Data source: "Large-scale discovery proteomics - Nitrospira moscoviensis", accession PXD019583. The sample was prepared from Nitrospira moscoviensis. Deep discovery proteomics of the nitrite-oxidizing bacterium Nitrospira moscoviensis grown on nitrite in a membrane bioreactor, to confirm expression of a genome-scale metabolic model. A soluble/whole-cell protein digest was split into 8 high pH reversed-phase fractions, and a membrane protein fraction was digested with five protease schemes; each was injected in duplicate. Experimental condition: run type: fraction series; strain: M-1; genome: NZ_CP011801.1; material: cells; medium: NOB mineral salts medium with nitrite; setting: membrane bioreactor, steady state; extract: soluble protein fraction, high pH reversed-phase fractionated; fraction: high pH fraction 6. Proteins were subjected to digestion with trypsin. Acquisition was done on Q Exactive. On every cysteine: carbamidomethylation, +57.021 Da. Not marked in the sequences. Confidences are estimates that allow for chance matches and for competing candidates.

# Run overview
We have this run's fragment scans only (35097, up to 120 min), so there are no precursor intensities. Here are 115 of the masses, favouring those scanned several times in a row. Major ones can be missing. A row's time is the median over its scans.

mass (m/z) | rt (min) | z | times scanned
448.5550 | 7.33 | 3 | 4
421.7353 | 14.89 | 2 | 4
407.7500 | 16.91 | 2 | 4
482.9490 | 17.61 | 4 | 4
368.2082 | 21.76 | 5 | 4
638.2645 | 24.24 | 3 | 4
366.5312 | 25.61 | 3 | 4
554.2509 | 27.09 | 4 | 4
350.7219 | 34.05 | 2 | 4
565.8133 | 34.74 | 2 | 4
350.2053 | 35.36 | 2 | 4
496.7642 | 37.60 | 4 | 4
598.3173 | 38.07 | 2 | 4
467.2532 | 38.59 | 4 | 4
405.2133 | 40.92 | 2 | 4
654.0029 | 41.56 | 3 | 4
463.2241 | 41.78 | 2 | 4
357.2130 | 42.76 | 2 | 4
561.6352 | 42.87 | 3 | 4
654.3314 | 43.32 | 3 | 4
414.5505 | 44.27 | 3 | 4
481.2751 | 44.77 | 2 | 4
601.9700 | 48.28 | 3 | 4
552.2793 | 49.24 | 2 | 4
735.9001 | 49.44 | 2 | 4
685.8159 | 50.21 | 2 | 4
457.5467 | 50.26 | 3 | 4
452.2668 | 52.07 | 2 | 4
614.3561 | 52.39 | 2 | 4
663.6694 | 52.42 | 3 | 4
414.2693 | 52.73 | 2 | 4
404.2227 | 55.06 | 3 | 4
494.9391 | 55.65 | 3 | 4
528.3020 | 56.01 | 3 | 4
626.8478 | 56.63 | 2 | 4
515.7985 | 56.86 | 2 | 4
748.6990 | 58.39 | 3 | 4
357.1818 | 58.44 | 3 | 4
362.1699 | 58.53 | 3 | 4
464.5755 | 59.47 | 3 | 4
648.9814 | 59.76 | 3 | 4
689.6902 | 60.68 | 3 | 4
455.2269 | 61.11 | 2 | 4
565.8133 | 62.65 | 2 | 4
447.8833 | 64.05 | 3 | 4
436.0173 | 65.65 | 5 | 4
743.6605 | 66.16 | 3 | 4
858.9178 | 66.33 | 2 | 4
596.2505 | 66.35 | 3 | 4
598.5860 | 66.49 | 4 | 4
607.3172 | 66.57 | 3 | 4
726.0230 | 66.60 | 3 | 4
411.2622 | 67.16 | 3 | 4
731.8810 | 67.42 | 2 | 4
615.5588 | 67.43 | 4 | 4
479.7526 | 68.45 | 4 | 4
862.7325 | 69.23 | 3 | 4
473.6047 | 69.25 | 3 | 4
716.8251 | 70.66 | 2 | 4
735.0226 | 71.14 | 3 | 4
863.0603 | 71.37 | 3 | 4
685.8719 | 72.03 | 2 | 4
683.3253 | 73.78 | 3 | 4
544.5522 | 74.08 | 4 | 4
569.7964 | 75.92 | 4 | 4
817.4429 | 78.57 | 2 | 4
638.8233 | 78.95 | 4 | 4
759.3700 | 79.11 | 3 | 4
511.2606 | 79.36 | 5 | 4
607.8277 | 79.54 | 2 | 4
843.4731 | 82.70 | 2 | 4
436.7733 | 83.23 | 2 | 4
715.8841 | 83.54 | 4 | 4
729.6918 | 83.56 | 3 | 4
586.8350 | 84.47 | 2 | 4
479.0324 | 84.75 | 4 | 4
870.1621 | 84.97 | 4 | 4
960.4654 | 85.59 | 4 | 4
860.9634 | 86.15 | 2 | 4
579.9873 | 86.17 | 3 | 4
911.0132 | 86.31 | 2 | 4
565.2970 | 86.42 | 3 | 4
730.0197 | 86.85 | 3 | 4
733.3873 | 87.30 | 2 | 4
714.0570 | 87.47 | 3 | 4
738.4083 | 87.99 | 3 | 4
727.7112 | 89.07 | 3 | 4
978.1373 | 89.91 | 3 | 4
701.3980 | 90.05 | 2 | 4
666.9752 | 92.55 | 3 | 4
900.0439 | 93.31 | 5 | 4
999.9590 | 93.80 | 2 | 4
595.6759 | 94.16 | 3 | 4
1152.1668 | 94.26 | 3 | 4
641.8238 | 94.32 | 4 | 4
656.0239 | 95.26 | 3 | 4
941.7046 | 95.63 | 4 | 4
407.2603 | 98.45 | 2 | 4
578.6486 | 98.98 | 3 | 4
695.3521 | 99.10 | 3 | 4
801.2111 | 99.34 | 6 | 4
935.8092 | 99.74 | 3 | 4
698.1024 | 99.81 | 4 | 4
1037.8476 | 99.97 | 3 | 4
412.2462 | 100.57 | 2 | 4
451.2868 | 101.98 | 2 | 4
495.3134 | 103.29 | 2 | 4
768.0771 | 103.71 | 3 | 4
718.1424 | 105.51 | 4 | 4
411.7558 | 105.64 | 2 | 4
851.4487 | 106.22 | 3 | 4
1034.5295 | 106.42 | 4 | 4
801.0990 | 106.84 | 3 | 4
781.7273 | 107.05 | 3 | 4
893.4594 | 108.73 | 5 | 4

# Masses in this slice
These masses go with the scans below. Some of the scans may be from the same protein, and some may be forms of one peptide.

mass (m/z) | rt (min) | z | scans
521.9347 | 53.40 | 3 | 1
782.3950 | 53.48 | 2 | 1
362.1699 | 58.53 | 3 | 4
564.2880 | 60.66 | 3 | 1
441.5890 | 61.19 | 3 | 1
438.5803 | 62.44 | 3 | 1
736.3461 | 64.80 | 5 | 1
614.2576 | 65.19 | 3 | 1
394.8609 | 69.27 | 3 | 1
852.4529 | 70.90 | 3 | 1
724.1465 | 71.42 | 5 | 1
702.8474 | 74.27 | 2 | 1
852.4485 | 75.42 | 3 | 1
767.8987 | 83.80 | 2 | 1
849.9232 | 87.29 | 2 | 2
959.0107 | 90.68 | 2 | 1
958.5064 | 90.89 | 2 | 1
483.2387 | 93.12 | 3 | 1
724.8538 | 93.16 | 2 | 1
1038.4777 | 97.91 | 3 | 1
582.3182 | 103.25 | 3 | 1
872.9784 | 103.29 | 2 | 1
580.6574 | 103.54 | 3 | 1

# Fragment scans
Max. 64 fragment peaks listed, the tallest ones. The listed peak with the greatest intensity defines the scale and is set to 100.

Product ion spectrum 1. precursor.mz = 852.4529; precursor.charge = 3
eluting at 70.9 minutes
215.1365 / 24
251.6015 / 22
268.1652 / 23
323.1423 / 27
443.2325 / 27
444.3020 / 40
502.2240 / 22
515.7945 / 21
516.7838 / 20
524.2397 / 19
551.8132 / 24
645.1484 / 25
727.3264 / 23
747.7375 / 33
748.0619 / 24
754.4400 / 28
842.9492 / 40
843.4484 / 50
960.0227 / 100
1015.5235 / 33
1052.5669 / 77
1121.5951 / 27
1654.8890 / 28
Explained peaks: {"y4": 443.2325, "y13(2+)": 754.4400, "y18(2+)": 960.0227, "y20(2+) +GQ": 1052.5669, "b11(2+)": 524.2397, "y19-17(2+)": 1015.5235, "internal HGQ": 323.1423}
Proposed peptide: ALEHGQPAAGDRPVPLEFLLPNGR picked at isotope +1
How sure: weak

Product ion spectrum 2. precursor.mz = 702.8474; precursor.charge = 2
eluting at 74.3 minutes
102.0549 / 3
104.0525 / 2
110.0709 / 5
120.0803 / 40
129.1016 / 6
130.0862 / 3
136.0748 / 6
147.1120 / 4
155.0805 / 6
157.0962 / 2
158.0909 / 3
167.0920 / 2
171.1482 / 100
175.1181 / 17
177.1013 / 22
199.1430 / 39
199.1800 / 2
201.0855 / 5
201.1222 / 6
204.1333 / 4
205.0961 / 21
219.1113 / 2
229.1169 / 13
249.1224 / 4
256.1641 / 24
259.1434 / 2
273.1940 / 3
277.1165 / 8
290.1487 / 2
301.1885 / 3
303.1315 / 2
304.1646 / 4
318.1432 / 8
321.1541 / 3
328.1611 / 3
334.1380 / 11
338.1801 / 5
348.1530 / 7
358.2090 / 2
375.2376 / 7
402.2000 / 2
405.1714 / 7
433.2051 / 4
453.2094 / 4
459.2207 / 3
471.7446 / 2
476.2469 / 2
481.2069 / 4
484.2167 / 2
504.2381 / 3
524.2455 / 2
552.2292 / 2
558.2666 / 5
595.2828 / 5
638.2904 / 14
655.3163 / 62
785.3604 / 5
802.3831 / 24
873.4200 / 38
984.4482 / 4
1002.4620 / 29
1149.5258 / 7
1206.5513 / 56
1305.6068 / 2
Explained peaks: {"y1 +R": 175.1181, "y2 +Y": 338.1801, "y4 +GY": 558.2666, "y5 +P": 655.3163, "y6 +F": 802.3831, "y7 +A": 873.4200, "y8 +E": 1002.4620, "y9 +F": 1149.5258, "y10 +G": 1206.5513, "y11 +V": 1305.6068, "b2 +VV": 199.1430, "b3 +G": 256.1641, "y1-17": 158.0909, "y2-17": 321.1541, "y3-17": 484.2167, "y5-17": 638.2904, "y6-17": 785.3604, "y8-18": 984.4482, "a2": 171.1482, "internal VG-28": 129.1016, "internal PG": 155.0805, "internal VG": 157.0962, "internal GF-28": 177.1013, "internal EA": 201.0855, "internal GF": 205.0961, "internal AF": 219.1113, "internal FE-28": 249.1224, "internal FE": 277.1165, "internal VGF": 304.1646, "internal PGY": 318.1432, "internal GFE": 334.1380, "internal FEA": 348.1530, "internal GFEA": 405.1714, "internal VGFE": 433.2051, "internal PGYY": 481.2069, "imm. E": 102.0549, "imm. F": 120.0803, "imm. Y": 136.0748}
Proposed peptide: VVGFEAFPGYYR
How sure: very strong

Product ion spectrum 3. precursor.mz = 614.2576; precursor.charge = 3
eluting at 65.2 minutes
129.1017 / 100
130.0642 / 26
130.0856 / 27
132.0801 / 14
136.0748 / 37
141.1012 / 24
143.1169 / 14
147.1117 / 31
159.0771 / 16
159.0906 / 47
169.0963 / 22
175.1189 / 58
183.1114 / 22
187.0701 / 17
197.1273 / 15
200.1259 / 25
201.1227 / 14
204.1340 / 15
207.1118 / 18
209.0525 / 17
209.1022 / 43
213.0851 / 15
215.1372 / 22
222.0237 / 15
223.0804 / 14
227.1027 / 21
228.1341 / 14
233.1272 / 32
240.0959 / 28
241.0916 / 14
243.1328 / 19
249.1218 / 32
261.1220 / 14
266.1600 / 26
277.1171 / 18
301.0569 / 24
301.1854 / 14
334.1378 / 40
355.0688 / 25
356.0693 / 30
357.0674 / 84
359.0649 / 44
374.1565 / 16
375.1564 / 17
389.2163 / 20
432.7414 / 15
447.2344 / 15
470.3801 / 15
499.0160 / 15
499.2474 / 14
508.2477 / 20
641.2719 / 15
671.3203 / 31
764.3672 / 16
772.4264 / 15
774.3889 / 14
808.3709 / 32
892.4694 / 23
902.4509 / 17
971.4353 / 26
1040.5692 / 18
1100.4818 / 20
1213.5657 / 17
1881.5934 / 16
Explained peaks: {"y1 +R": 175.1189, "y4 +GFE": 508.2477, "y5 +Y": 671.3203, "y6 +H": 808.3709, "y7 +Y": 971.4353, "y8 +E": 1100.4818, "y9 +I": 1213.5657, "a2": 207.1118, "imm. Y": 136.0748}
Proposed peptide: FSDMM(+15.99)IEYHYGFER
How sure: weak
Could also be: FSDM(+15.99)MIEYHYGFER - weak
These differ only in where the modification sits.

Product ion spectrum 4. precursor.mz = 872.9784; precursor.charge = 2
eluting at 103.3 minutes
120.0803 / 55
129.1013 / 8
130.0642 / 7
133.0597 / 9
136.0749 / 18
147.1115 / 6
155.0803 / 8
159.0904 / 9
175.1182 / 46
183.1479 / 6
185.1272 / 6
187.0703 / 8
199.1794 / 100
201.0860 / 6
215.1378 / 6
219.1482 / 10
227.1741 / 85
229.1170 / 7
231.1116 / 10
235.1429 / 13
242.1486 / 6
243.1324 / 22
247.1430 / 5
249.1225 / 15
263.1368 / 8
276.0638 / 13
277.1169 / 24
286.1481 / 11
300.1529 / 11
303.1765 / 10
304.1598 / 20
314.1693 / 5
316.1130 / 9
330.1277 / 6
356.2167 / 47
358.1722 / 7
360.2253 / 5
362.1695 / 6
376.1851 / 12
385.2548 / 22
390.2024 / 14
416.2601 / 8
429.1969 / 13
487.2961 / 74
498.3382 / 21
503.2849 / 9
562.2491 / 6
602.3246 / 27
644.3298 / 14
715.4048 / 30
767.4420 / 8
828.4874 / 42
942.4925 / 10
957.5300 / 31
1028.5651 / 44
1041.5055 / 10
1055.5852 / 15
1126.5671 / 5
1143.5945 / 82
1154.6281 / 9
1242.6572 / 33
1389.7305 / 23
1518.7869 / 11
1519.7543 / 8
Explained peaks: {"y1 +R": 175.1182, "y2 +Q": 303.1765, "y3 +L": 416.2601, "y4 +A": 487.2961, "y5 +D": 602.3246, "y6 +I": 715.4048, "y7 +I": 828.4874, "y8 +E": 957.5300, "y9 +A": 1028.5651, "y10 +D": 1143.5945, "y11 +V": 1242.6572, "y12 +F": 1389.7305, "y13 +E": 1518.7869, "b2 +LL": 227.1741, "b3 +E": 356.2167, "b4 +F": 503.2849, "y2-17": 286.1481, "y10-17": 1126.5671, "a2": 199.1794, "internal AL": 185.1272, "internal DA": 187.0703, "internal AE": 201.0860, "internal LE-28": 215.1378, "internal FV-28": 219.1482, "internal ID": 229.1170, "internal LQ": 242.1486, "internal LE": 243.1324, "internal FV": 247.1430, "internal EF-28": 249.1225, "internal EF": 277.1169, "internal IDA": 300.1529, "internal AEI": 314.1693, "internal DAE": 316.1130, "internal EFV-18": 358.1722, "internal FVD": 362.1695, "internal EFV": 376.1851, "internal LEF": 390.2024, "internal DAEI": 429.1969, "imm. F": 120.0803}
Proposed peptide: LLEFVDAEIIDALQR
How sure: very strong

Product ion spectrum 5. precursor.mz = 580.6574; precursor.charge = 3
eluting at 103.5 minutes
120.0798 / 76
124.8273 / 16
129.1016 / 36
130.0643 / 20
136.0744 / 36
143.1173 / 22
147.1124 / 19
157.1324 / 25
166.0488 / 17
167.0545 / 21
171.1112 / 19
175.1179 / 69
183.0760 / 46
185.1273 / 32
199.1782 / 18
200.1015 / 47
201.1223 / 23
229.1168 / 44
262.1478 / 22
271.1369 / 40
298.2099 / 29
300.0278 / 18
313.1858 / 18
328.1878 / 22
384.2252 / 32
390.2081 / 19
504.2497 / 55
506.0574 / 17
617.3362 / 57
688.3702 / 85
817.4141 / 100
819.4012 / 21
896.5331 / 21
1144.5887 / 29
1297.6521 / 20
Explained peaks: {"y1 +R": 175.1179, "y2 +S": 262.1478, "y3 +Q": 390.2081, "y4 +N": 504.2497, "y5 +L": 617.3362, "y6 +A": 688.3702, "y7 +E": 817.4141, "y10 +DLV": 1144.5887, "b2 +AQ": 200.1015, "b3 +A": 271.1369, "b4 +L": 384.2252, "b2-17": 183.0760, "internal AL-28": 157.1324, "internal AL": 185.1273, "internal DL-28": 201.1223, "internal DL": 229.1168, "internal ALL": 298.2099, "internal QAL": 313.1858, "internal LVD": 328.1878}
Proposed peptide: AQALLVDLVEALNQSR
How sure: very strong

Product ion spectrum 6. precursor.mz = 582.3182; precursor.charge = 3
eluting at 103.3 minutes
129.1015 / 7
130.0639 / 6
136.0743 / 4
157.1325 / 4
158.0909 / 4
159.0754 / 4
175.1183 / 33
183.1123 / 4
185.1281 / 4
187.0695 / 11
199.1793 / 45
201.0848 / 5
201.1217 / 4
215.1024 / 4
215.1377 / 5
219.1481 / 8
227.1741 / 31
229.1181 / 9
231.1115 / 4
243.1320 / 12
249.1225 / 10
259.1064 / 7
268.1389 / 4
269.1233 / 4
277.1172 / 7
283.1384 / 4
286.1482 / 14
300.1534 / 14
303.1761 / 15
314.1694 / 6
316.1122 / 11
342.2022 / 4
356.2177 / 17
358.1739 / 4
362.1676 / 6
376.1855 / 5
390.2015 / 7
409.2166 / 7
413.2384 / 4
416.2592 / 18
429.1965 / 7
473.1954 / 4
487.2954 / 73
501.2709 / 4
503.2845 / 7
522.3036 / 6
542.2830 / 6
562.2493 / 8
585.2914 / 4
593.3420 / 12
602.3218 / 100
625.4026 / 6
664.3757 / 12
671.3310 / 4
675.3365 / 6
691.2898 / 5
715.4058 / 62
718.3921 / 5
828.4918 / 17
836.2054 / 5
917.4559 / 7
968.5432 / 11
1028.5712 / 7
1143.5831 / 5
The same neutral mass as scan 4, in a different charge state and at about the same time. The peaks in common include that scan's y1, y2, y3, y4, y5, y6, y7 and y9.
Explained peaks: {"y1 +R": 175.1183, "y2 +Q": 303.1761, "y3 +L": 416.2592, "y4 +A": 487.2954, "y5 +D": 602.3218, "y6 +I": 715.4058, "y7 +I": 828.4918, "y9 +AE": 1028.5712, "b2 +LL": 227.1741, "b3 +E": 356.2177, "b4 +F": 503.2845, "b8": 917.4559, "y1-17": 158.0909, "y2-17": 286.1482, "y5-17": 585.2914, "a2": 199.1793, "internal AL-28": 157.1325, "internal DA-28": 159.0754, "internal AL": 185.1281, "internal DA": 187.0695, "internal AE": 201.0848, "internal ID-28": 201.1217, "internal VD": 215.1024, "internal LE-28": 215.1377, "internal ID": 229.1181, "internal LE": 243.1320, "internal EF-28": 249.1225, "internal EF-18": 259.1064, "internal EF": 277.1172, "internal IDA": 300.1534, "internal AEI": 314.1694, "internal DAE": 316.1122, "internal IID": 342.2022, "internal EFV-18": 358.1739, "internal FVD": 362.1676, "internal EFV": 376.1855, "internal LEF": 390.2015, "internal IIDA": 413.2384, "internal DAEI": 429.1965}
Proposed peptide: LLEFVDAEIIDALQR
How sure: very strong
Another precursor seems to contribute: KGVVQILDDLAALAYR/3 at m/z 582.33, with y3 409.2166, y4 522.3036, b6 625.4026, y6 664.3757

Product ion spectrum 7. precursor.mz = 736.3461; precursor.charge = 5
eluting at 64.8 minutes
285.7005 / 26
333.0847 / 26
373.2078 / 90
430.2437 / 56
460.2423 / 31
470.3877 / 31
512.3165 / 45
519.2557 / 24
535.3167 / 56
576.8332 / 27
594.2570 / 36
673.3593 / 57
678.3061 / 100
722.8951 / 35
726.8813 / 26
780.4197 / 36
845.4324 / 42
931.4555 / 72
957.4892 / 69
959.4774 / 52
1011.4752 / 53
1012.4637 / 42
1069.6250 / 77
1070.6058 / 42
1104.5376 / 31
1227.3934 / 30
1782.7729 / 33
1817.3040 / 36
Explained peaks: {"y3 +PEK": 373.2078, "y4 +S": 460.2423, "y12(2+)": 673.3593, "y13(2+) +V": 722.8951, "y15(2+) +MN": 845.4324, "y17(2+) +GD": 931.4555, "y18(2+) +C": 1011.4752, "y19(2+) +W": 1104.5376, "b10(2+)": 594.2570, "b12(2+) +PA": 678.3061, "internal CGD": 333.0847}
Proposed peptide: YCDKHLSPDAPALWCGDMNVAPRPIDVHSPEK picked at isotope +2
How sure: strong

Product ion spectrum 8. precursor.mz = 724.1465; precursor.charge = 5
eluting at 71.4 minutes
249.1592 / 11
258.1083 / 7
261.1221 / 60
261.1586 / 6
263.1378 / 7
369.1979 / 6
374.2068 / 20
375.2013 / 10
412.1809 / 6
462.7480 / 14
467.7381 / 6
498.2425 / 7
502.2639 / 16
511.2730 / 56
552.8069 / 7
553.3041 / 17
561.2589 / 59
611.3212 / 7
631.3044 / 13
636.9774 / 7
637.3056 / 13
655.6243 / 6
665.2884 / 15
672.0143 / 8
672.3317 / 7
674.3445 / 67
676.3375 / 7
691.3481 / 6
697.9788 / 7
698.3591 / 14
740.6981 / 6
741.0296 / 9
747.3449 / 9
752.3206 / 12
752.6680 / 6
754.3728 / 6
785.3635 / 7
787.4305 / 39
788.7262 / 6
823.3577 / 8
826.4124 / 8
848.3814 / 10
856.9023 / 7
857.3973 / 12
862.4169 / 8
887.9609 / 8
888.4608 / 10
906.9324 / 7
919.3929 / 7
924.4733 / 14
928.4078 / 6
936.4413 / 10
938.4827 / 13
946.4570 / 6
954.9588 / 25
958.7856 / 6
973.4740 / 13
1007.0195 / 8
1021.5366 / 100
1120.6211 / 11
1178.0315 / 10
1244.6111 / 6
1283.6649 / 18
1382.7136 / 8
Explained peaks: {"y3 +EAR": 375.2013, "y5 +GE": 561.2589, "y6 +I": 674.3445, "y7 +L": 787.4305, "y8 +H": 924.4733, "y8(2+)": 462.7480, "y9 +P": 1021.5366, "y9(2+)": 511.2730, "y10 +V": 1120.6211, "y10(3+)": 374.2068, "y11 +Y": 1283.6649, "y16(2+)": 887.9609, "y17(2+) +T": 938.4827, "y18(2+) +H": 1007.0195, "y21(3+) +STY": 788.7262, "y9-18(2+)": 502.2639, "internal QE": 258.1083, "internal PY": 261.1221, "internal VY": 263.1378, "internal PYLQE": 631.3044, "y16(2+) 13C": 888.4608}
Proposed peptide: LEPYLQECGYSTYHTGPTHVYVPHLIGEEAR
How sure: strong
Another precursor seems to contribute: IFPVDSEHSAIFQSLEGHR/3 at m/z 723.69, with b2 261.1586, y3 369.1979, y4 498.2425, y5 611.3212, y6 698.3591, y7 826.4124

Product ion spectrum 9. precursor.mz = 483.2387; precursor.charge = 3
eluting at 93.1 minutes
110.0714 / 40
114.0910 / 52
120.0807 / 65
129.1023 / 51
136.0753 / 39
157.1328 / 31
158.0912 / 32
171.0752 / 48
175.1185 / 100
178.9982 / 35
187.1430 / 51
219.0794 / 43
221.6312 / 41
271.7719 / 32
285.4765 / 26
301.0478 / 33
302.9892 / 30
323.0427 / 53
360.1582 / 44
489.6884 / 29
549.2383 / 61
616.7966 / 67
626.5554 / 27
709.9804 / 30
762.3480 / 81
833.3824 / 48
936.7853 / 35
Explained peaks: {"y1 +R": 175.1185, "y4 +ENM": 549.2383, "y7 +GGV": 762.3480, "y8 +A": 833.3824, "b3 +DML": 360.1582, "y1-17": 158.0912, "a2": 219.0794}
Proposed peptide: DMLAAIAGGVENMR
How sure: strong

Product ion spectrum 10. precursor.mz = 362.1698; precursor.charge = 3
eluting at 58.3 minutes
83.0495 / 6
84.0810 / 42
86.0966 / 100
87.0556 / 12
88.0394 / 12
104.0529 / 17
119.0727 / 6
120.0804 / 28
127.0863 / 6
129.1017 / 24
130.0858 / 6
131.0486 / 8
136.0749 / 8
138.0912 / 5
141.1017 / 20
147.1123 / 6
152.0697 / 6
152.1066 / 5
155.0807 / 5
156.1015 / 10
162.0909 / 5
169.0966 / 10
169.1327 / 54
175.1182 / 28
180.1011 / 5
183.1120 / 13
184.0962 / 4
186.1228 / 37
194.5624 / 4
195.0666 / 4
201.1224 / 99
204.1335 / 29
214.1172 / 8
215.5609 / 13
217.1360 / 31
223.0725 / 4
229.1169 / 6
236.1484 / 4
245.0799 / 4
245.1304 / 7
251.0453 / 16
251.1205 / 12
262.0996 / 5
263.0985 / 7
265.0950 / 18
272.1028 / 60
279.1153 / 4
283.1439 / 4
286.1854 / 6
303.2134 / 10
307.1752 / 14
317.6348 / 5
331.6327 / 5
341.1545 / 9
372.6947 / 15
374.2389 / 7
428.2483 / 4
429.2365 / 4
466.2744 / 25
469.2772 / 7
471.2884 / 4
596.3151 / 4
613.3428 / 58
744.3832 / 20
Explained peaks: {"y1 +K": 147.1123, "b2 +IS": 201.1224, "y1-18": 129.1017, "y1-17": 130.0858, "b2-18": 183.1120, "imm. K-17": 84.0810, "imm. L/I": 86.0966, "imm. D": 88.0394, "imm. M": 104.0529, "imm. F": 120.0804}
Proposed peptide: ISEM(+15.99)FQDAK
How sure: moderate

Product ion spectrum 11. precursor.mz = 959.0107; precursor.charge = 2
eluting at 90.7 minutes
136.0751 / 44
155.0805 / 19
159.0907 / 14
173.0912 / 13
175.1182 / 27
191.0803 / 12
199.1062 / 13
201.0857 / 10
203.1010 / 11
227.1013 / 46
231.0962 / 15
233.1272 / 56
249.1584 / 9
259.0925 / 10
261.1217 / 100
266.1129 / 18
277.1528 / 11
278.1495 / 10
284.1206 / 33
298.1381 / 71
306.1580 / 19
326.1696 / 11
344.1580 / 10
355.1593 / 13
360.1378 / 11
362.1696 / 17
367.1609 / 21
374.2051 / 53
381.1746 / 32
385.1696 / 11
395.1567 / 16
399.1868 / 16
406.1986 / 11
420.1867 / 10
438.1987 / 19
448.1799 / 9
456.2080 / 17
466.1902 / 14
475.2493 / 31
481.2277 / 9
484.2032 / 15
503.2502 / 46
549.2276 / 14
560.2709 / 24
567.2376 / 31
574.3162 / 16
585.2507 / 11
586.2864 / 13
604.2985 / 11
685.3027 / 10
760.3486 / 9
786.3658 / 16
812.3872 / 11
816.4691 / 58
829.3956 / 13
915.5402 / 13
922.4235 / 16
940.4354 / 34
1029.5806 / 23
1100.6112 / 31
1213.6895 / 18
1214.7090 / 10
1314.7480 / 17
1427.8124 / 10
Explained peaks: {"y1 +R": 175.1182, "y8": 816.4691, "y9 +V": 915.5402, "y10 +N": 1029.5806, "y11 +A": 1100.6112, "y12 +L": 1213.6895, "y13 +T": 1314.7480, "b2 +TE": 231.0962, "b3 +E": 360.1378, "b6-18": 685.3027, "a2": 203.1010}
Proposed peptide: TEEELTLANVPFGVGIAR picked at isotope +1
How sure: very strong

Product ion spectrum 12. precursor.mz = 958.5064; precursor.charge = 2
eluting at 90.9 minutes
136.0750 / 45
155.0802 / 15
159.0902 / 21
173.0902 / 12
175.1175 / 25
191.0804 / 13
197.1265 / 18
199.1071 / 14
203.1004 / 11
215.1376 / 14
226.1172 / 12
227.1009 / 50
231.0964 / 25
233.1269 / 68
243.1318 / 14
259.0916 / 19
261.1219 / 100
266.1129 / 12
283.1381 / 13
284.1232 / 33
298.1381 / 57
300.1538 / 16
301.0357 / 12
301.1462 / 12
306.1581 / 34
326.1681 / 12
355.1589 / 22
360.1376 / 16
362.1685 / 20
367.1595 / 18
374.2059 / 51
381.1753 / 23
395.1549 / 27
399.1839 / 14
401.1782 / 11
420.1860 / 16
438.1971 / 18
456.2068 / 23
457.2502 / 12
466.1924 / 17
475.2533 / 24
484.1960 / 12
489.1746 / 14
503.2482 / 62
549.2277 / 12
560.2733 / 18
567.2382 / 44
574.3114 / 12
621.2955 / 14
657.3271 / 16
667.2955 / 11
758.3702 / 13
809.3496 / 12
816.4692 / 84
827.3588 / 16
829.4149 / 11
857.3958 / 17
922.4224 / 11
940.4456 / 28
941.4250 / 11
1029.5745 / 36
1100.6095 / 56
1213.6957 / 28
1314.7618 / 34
Explained peaks: {"y1 +R": 175.1175, "y8": 816.4692, "y10 +NV": 1029.5745, "y11 +A": 1100.6095, "y12 +L": 1213.6957, "y13 +T": 1314.7618, "b2 +TE": 231.0964, "b3 +E": 360.1376, "b4 +E": 489.1746, "a2": 203.1004}
Proposed peptide: TEEELTLANVPFGVGIAR
How sure: very strong

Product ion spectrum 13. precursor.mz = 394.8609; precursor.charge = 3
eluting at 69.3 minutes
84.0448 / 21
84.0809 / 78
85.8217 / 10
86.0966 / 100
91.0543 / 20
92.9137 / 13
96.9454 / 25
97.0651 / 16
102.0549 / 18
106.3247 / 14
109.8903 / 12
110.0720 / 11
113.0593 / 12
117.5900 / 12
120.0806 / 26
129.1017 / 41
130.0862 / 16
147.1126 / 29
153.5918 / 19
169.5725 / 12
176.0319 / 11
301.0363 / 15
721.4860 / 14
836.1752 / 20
Explained peaks: nothing assigned
Proposed peptide: not identified

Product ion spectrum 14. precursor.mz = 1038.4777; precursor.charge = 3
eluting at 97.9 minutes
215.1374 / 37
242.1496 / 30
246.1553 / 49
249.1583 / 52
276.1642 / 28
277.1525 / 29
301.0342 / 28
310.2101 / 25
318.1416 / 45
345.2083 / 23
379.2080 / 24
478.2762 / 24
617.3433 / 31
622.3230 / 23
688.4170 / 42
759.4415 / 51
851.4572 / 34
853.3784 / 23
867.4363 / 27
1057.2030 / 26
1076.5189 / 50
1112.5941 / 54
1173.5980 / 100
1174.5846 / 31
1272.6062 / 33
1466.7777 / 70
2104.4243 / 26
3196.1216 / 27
Explained peaks: {"y3 +FGR": 379.2080, "y4 +V": 478.2762, "y6 +PI": 688.4170, "y7 +A": 759.4415, "y10 +SDD": 1076.5189, "y11 +P": 1173.5980, "b2 +IT": 215.1374, "y15-17(2+)": 853.3784, "b3-18": 310.2101}
Proposed peptide: ITLLDHPDWQDGFQCNPSDDAPIVFGR
How sure: strong

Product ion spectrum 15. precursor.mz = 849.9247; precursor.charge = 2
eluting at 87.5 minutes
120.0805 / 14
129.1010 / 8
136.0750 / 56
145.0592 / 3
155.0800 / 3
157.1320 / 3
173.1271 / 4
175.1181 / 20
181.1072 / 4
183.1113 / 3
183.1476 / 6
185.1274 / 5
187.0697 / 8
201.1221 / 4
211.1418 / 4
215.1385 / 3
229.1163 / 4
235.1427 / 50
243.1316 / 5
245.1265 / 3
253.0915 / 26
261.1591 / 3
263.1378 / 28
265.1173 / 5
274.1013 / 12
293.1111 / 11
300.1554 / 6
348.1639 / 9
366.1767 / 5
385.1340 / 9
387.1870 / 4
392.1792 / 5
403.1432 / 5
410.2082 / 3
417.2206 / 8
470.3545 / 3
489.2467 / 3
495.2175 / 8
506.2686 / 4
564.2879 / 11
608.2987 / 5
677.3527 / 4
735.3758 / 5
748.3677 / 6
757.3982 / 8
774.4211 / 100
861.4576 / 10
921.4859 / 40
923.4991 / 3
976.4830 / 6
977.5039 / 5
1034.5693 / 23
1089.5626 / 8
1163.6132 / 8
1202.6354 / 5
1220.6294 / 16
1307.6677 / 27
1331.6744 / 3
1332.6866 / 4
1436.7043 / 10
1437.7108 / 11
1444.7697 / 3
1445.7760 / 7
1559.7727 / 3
Explained peaks: {"y1 +R": 175.1181, "y3 +QN": 417.2206, "y4 +F": 564.2879, "y6 +PL": 774.4211, "y7 +F": 921.4859, "y8 +L": 1034.5693, "y9 +E": 1163.6132, "y10 +G": 1220.6294, "y11 +S": 1307.6677, "y12 +E": 1436.7043, "b2 +VY": 263.1378, "b3 +E": 392.1792, "y6-17": 757.3982, "y10-18": 1202.6354, "b2-18": 245.1265, "a2": 235.1427, "internal SG": 145.0592, "internal PL-28": 183.1476, "internal GE": 187.0697, "internal PL": 211.1418, "internal EL-28": 215.1385, "internal EL": 243.1316, "internal LF": 261.1591, "internal YE-28": 265.1173, "internal ESG": 274.1013, "internal YE": 293.1111, "internal GEL": 300.1554, "internal SGEL": 387.1870, "internal ESGE": 403.1432, "imm. F": 120.0805, "imm. Y": 136.0750, "y12 13C": 1437.7108}
Proposed peptide: VYESGELFPLFQNR
How sure: very strong

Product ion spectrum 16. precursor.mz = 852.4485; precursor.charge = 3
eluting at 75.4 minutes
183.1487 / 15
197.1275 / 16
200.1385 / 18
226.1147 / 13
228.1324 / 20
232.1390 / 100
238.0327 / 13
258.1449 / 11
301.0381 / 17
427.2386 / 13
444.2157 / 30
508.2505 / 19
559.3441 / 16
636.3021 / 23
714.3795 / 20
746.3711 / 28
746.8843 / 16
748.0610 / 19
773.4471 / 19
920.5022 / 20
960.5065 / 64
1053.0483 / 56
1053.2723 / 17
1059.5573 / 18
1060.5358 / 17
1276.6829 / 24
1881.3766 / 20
Explained peaks: {"y2 +GR": 232.1390, "y4 +PN(+0.98)": 444.2157, "y9": 1059.5573, "y18(2+)": 960.5065, "y20(2+) +GQ": 1053.0483, "b4(2+)": 226.1147, "b5 +G": 508.2505, "b6 +Q": 636.3021, "internal PV": 197.1275}
Proposed peptide: ALEHGQPAAGDRPVPLEFLLPN(+0.98)GR
How sure: weak

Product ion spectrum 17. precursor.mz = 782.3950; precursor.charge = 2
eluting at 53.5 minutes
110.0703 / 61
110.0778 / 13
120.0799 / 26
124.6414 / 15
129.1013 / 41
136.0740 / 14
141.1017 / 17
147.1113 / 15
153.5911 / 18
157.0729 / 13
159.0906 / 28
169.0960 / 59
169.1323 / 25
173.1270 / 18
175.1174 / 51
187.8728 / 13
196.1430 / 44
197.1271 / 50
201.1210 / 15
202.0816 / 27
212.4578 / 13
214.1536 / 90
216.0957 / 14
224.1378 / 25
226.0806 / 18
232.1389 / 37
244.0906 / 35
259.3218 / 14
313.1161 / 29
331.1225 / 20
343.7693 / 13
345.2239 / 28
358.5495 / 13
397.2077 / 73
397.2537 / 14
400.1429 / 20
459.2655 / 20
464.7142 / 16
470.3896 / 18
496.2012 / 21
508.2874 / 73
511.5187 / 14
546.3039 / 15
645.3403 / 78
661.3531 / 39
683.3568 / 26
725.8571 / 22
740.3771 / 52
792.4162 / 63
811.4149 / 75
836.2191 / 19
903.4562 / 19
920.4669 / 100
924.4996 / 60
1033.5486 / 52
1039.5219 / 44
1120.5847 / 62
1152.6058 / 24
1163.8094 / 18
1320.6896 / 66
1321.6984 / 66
Explained peaks: {"y1 +R": 175.1174, "y2 +G": 232.1389, "y3 +L": 345.2239, "y4 +Y": 508.2874, "y5 +H": 645.3403, "y6 +F": 792.4162, "y7 +Q": 920.4669, "y8 +I": 1033.5486, "y9 +S": 1120.5847, "y12(2+) +SNE": 725.8571, "b2 +LS": 201.1210, "y7-17": 903.4562, "a2": 173.1270, "internal SNE": 331.1225, "imm. H": 110.0703, "imm. F": 120.0799, "imm. Y": 136.0740}
Proposed peptide: LSNESIQFHYLGR
How sure: very strong

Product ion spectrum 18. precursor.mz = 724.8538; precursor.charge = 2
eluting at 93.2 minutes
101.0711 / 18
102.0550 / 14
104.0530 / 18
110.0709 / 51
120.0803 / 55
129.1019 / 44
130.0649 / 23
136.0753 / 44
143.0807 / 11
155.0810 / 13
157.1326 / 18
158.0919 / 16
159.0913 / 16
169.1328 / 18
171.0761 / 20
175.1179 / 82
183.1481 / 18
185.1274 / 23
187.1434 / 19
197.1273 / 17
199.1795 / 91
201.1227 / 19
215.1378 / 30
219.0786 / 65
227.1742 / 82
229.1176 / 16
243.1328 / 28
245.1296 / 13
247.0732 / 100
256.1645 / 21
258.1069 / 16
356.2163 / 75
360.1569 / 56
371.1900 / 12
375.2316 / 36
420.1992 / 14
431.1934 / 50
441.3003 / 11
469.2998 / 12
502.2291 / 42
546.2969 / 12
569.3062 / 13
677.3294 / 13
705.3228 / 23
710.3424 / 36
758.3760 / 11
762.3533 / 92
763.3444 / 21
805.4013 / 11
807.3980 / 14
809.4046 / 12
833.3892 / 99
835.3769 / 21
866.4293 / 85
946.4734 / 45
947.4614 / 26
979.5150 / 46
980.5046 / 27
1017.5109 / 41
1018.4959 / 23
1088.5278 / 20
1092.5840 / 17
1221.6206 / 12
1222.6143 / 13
Explained peaks: {"y1 +R": 175.1179, "y3 +NM": 420.1992, "y7": 762.3533, "y8 +A": 833.3892, "y9 +I": 946.4734, "y10 +A": 1017.5109, "b2 +DM": 247.0732, "b3 +L": 360.1569, "b4 +A": 431.1934, "b5 +A": 502.2291, "y1-17": 158.0919, "a2": 219.0786, "internal LAA": 256.1645, "imm. E": 102.0550, "imm. M": 104.0530}
Proposed peptide: DMLAAIAGGVENMR picked at isotope +1
How sure: very strong

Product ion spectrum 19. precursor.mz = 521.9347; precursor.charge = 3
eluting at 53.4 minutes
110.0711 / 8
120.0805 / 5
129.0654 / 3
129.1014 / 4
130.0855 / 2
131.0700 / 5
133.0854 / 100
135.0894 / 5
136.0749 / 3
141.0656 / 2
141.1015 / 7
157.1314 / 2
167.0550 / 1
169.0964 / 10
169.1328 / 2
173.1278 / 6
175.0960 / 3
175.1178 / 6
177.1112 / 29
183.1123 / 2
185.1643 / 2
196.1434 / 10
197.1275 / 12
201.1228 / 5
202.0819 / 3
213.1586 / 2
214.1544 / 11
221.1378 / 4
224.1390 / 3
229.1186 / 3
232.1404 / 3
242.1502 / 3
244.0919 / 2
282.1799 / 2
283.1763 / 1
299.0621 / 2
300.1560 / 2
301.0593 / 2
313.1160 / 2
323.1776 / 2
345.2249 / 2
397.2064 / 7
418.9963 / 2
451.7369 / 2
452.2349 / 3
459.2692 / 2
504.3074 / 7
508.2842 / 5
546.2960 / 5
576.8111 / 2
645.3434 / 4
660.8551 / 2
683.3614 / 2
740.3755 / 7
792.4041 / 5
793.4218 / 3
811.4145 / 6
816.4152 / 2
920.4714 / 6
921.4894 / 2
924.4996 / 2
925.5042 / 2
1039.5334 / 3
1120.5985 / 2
The same neutral mass as scan 17, at another charge and at about the same time. Shared peaks include scan 17's y1, y2, y3, y4, y5, y6, y7 and y9.
Explained peaks: {"y1 +R": 175.1178, "y2 +G": 232.1404, "y3 +L": 345.2249, "y4 +Y": 508.2842, "y5 +H": 645.3434, "y5(2+)": 323.1776, "y6 +F": 792.4041, "y7 +Q": 920.4714, "y9 +SI": 1120.5985, "b2 +LS": 201.1228, "y7-17(2+)": 452.2349, "b2-18": 183.1123, "a2": 173.1278, "imm. H": 110.0711, "imm. F": 120.0805, "imm. Y": 136.0749}
Proposed peptide: LSNESIQFHYLGR
How sure: very strong

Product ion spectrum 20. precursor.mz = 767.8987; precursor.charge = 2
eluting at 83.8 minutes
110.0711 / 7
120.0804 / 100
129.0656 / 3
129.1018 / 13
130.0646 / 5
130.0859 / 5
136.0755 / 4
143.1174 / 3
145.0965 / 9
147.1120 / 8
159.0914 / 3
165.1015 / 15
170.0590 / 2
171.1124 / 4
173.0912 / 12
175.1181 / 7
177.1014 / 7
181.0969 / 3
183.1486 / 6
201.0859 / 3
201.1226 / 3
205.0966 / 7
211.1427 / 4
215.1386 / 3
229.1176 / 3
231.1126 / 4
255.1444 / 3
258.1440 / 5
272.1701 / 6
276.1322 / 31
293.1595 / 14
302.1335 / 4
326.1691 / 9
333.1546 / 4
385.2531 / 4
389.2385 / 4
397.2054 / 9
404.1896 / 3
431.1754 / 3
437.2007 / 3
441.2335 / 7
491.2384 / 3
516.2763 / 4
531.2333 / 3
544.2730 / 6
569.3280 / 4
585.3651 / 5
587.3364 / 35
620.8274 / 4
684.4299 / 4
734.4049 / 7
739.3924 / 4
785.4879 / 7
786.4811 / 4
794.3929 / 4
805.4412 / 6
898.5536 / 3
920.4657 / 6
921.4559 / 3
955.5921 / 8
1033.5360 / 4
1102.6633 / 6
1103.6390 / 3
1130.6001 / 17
Explained peaks: {"y1 +K": 147.1120, "y3 +LE": 389.2385, "y5 +PT": 587.3364, "y6 +F": 734.4049, "y7 +A": 805.4412, "y8 +D": 920.4657, "y10 +PL": 1130.6001, "b2 +AG": 129.0656, "b3 +F": 276.1322, "b4 +Q": 404.1896, "y1-18": 129.1018, "y1-17": 130.0859, "y2-18": 258.1440, "y5-18": 569.3280, "y11-18(2+)": 620.8274, "internal GF-28": 177.1014, "internal PL-28": 183.1486, "internal LD-28": 201.1226, "internal GF": 205.0966, "internal PL": 211.1427, "internal TL": 215.1386, "internal LD": 229.1176, "internal PLD": 326.1691, "internal GFQ": 333.1546, "internal PLDA": 397.2054, "internal PTLE": 441.2335, "internal PLDAF": 544.2730, "imm. F": 120.0804}
Proposed peptide: AGFQPLDAFPTLEK picked at isotope +1
How sure: very strong

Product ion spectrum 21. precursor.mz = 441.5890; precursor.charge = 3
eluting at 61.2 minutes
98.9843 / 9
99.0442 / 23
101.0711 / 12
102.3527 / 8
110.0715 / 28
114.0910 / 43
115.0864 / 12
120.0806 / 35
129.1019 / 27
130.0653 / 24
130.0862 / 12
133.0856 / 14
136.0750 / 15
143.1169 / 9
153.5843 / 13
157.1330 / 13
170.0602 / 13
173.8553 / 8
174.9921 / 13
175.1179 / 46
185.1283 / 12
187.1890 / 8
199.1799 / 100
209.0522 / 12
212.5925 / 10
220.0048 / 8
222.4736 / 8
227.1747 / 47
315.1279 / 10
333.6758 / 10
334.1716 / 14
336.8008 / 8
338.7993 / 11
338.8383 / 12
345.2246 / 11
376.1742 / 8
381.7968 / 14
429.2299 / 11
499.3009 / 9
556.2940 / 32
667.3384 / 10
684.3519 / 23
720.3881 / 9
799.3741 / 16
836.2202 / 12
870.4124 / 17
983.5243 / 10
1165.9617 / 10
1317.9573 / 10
Explained peaks: {"y1 +R": 175.1179, "y4 +PFH": 556.2940, "y5 +Q": 684.3519, "y6 +D": 799.3741, "y7 +A": 870.4124, "b2 +LL": 227.1747, "y5-17(2+)": 334.1716, "a2": 199.1799, "internal LA-28": 157.1330, "internal LA": 185.1283, "internal ADQ": 315.1279, "imm. Q": 101.0711, "imm. H": 110.0715, "imm. F": 120.0806}
Proposed peptide: LLLLADQPFHR
How sure: very strong

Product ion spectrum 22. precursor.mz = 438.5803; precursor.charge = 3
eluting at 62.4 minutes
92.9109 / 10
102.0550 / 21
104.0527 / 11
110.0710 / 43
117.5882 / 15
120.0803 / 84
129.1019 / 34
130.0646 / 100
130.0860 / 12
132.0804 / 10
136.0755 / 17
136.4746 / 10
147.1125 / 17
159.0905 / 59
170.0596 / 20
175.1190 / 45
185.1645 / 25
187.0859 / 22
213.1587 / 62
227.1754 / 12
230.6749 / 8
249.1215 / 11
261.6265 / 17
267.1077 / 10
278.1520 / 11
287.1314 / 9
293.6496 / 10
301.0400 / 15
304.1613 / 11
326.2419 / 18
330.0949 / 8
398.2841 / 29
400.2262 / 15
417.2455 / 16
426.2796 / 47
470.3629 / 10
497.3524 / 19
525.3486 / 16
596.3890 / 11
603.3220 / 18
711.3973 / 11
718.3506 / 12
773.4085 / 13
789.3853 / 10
Explained peaks: {"y1 +R": 175.1190, "y2 +E": 304.1613, "y3 +L": 417.2455, "y4 +W": 603.3220, "y5 +D": 718.3506, "y6 +A": 789.3853, "b4": 426.2796, "b5 +V": 525.3486, "b6 +A": 596.3890, "y2-17": 287.1314, "y4-17(2+)": 293.6496, "b2-17(2+)": 120.0803, "a4": 398.2841, "a5": 497.3524, "imm. E": 102.0550, "imm. W": 159.0905}
Proposed peptide: RVGIVADWLER
How sure: very strong

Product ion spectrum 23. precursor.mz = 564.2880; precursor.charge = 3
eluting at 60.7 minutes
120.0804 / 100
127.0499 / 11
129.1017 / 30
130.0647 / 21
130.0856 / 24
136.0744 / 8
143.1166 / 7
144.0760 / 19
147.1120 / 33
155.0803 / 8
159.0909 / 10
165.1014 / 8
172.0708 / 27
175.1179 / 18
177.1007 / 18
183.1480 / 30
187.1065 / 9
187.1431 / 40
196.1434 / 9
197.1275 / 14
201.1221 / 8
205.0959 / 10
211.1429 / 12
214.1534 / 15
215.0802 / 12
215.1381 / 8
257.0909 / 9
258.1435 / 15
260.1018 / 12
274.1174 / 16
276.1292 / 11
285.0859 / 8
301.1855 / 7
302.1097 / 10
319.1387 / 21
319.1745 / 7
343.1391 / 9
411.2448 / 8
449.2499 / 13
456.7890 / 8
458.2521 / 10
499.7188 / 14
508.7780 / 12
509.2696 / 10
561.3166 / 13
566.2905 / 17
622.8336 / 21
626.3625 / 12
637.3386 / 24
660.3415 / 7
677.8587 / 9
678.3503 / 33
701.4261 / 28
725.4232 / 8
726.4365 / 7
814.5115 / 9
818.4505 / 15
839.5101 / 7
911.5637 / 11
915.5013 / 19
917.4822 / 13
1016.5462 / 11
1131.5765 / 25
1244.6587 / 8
Explained peaks: {"y1 +K": 147.1120, "y7": 917.4822, "y8 +V": 1016.5462, "y8(2+)": 508.7780, "y9 +D": 1131.5765, "y9(2+)": 566.2905, "y10 +I": 1244.6587, "y10(2+)": 622.8336, "b2 +NG": 172.0708, "b3 +F": 319.1387, "y1-18": 129.1017, "y1-17": 130.0856, "y2-18": 258.1435, "y11-18(2+)": 677.8587, "y11-17(2+)": 678.3503, "b3-17": 302.1097, "a2": 144.0760, "internal GF-28": 177.1007, "internal VT": 201.1221, "internal GF": 205.0959, "imm. F": 120.0804, "imm. W": 159.0909}
Proposed peptide: NGFQIDVTRPTWEK
How sure: very strong
Another precursor seems to contribute: LNRIEVLPPISPPADPEHVR/4 at m/z 563.06, with y1 175.1179, y3 411.2448, b5 626.3625, y5 637.3386, b6 725.4232

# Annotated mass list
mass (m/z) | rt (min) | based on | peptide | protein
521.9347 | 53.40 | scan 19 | LSNESIQFHYLGR | Putative SAM-dependent methyltransferase (A0A0K2GGA7)
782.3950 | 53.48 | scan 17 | LSNESIQFHYLGR | Putative SAM-dependent methyltransferase (A0A0K2GGA7)
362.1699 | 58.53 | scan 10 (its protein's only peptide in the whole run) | ISEM(+15.99)FQDAK (uncertain) | Peroxiredoxin (A0A0K2GIX0), if the peptide is right (rests on one peptide)
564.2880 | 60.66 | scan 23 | NGFQIDVTRPTWEK | Putative SAM-dependent methyltransferase (A0A0K2GGA7)
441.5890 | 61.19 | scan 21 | LLLLADQPFHR | Putative Pytoene desaturase (A0A0K2GB88)
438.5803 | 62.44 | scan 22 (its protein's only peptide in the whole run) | RVGIVADWLER | xthA (rests on one peptide)
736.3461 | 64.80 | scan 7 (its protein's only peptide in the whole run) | YCDKHLSPDAPALWCGDMNVAPRPIDVHSPEK picked at isotope +2 | xthA (rests on one peptide)
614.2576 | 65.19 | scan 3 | FSDMM(+15.99)IEYHYGFER (site uncertain) | Putative SAM-dependent methyltransferase (A0A0K2GGA7)
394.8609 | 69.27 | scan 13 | no label | -
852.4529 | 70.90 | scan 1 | ALEHGQPAAGDRPVPLEFLLPNGR picked at isotope +1 (uncertain) | Putative Pytoene desaturase (A0A0K2GB88), if the peptide is right
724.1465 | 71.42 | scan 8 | LEPYLQECGYSTYHTGPTHVYVPHLIGEEAR | Putative SAM-dependent methyltransferase (A0A0K2GGA7)
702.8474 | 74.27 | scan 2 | VVGFEAFPGYYR | Putative SAM-dependent methyltransferase (A0A0K2GGA7)
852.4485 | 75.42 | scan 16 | ALEHGQPAAGDRPVPLEFLLPN(+0.98)GR (uncertain) | Putative Pytoene desaturase (A0A0K2GB88), if the peptide is right
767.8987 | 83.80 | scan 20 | AGFQPLDAFPTLEK picked at isotope +1 | HIRAN domain family (A0A0K2GAB7)
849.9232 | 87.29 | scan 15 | VYESGELFPLFQNR | HIRAN domain family (A0A0K2GAB7)
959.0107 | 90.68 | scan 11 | TEEELTLANVPFGVGIAR picked at isotope +1 | sthA
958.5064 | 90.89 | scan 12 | TEEELTLANVPFGVGIAR | sthA
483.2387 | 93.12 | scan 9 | DMLAAIAGGVENMR | HIRAN domain family (A0A0K2GAB7)
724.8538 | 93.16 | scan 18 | DMLAAIAGGVENMR picked at isotope +1 | HIRAN domain family (A0A0K2GAB7)
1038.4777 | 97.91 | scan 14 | ITLLDHPDWQDGFQCNPSDDAPIVFGR | Putative Pytoene desaturase (A0A0K2GB88)
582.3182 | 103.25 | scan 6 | LLEFVDAEIIDALQR | sthA
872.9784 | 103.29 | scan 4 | LLEFVDAEIIDALQR | sthA
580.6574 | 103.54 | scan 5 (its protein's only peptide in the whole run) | AQALLVDLVEALNQSR | PilZ domain-containing protein (A0A0K2G6N1) (rests on one peptide)

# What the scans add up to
- Scans 2, 3, 8, 17, 19 and 23: 5 peptides of Putative SAM-dependent methyltransferase (NITMOv2_3497, A0A0K2GGA7). These scans cover residues 52-65, 81-93, 152-163 and 257-301 of its 314 residues.
- Scans 4, 6, 11 and 12: 2 peptides of Soluble pyridine nucleotide transhydrogenase (sthA, A0A0K2G993). These scans cover residues 208-222 and 359-376 of its 467 residues.
- Scans 7 and 22: 2 peptides of Exodeoxyribonuclease III (xthA, A0A0K2GJN9). These scans cover residues 14-24 and 130-161 of its 257 residues.
- Scans 9, 15, 18 and 20: 3 peptides of HIRAN domain family (NITMOv2_1463, A0A0K2GAB7). These scans cover residues 54-81 and 201-214 of its 256 residues.
- Scans 14 and 21: 2 peptides of Putative Pytoene desaturase (NITMOv2_1425, A0A0K2GB88). These scans cover residues 33-59 and 312-322 of its 441 residues. Scans 1 and 16 may belong here too.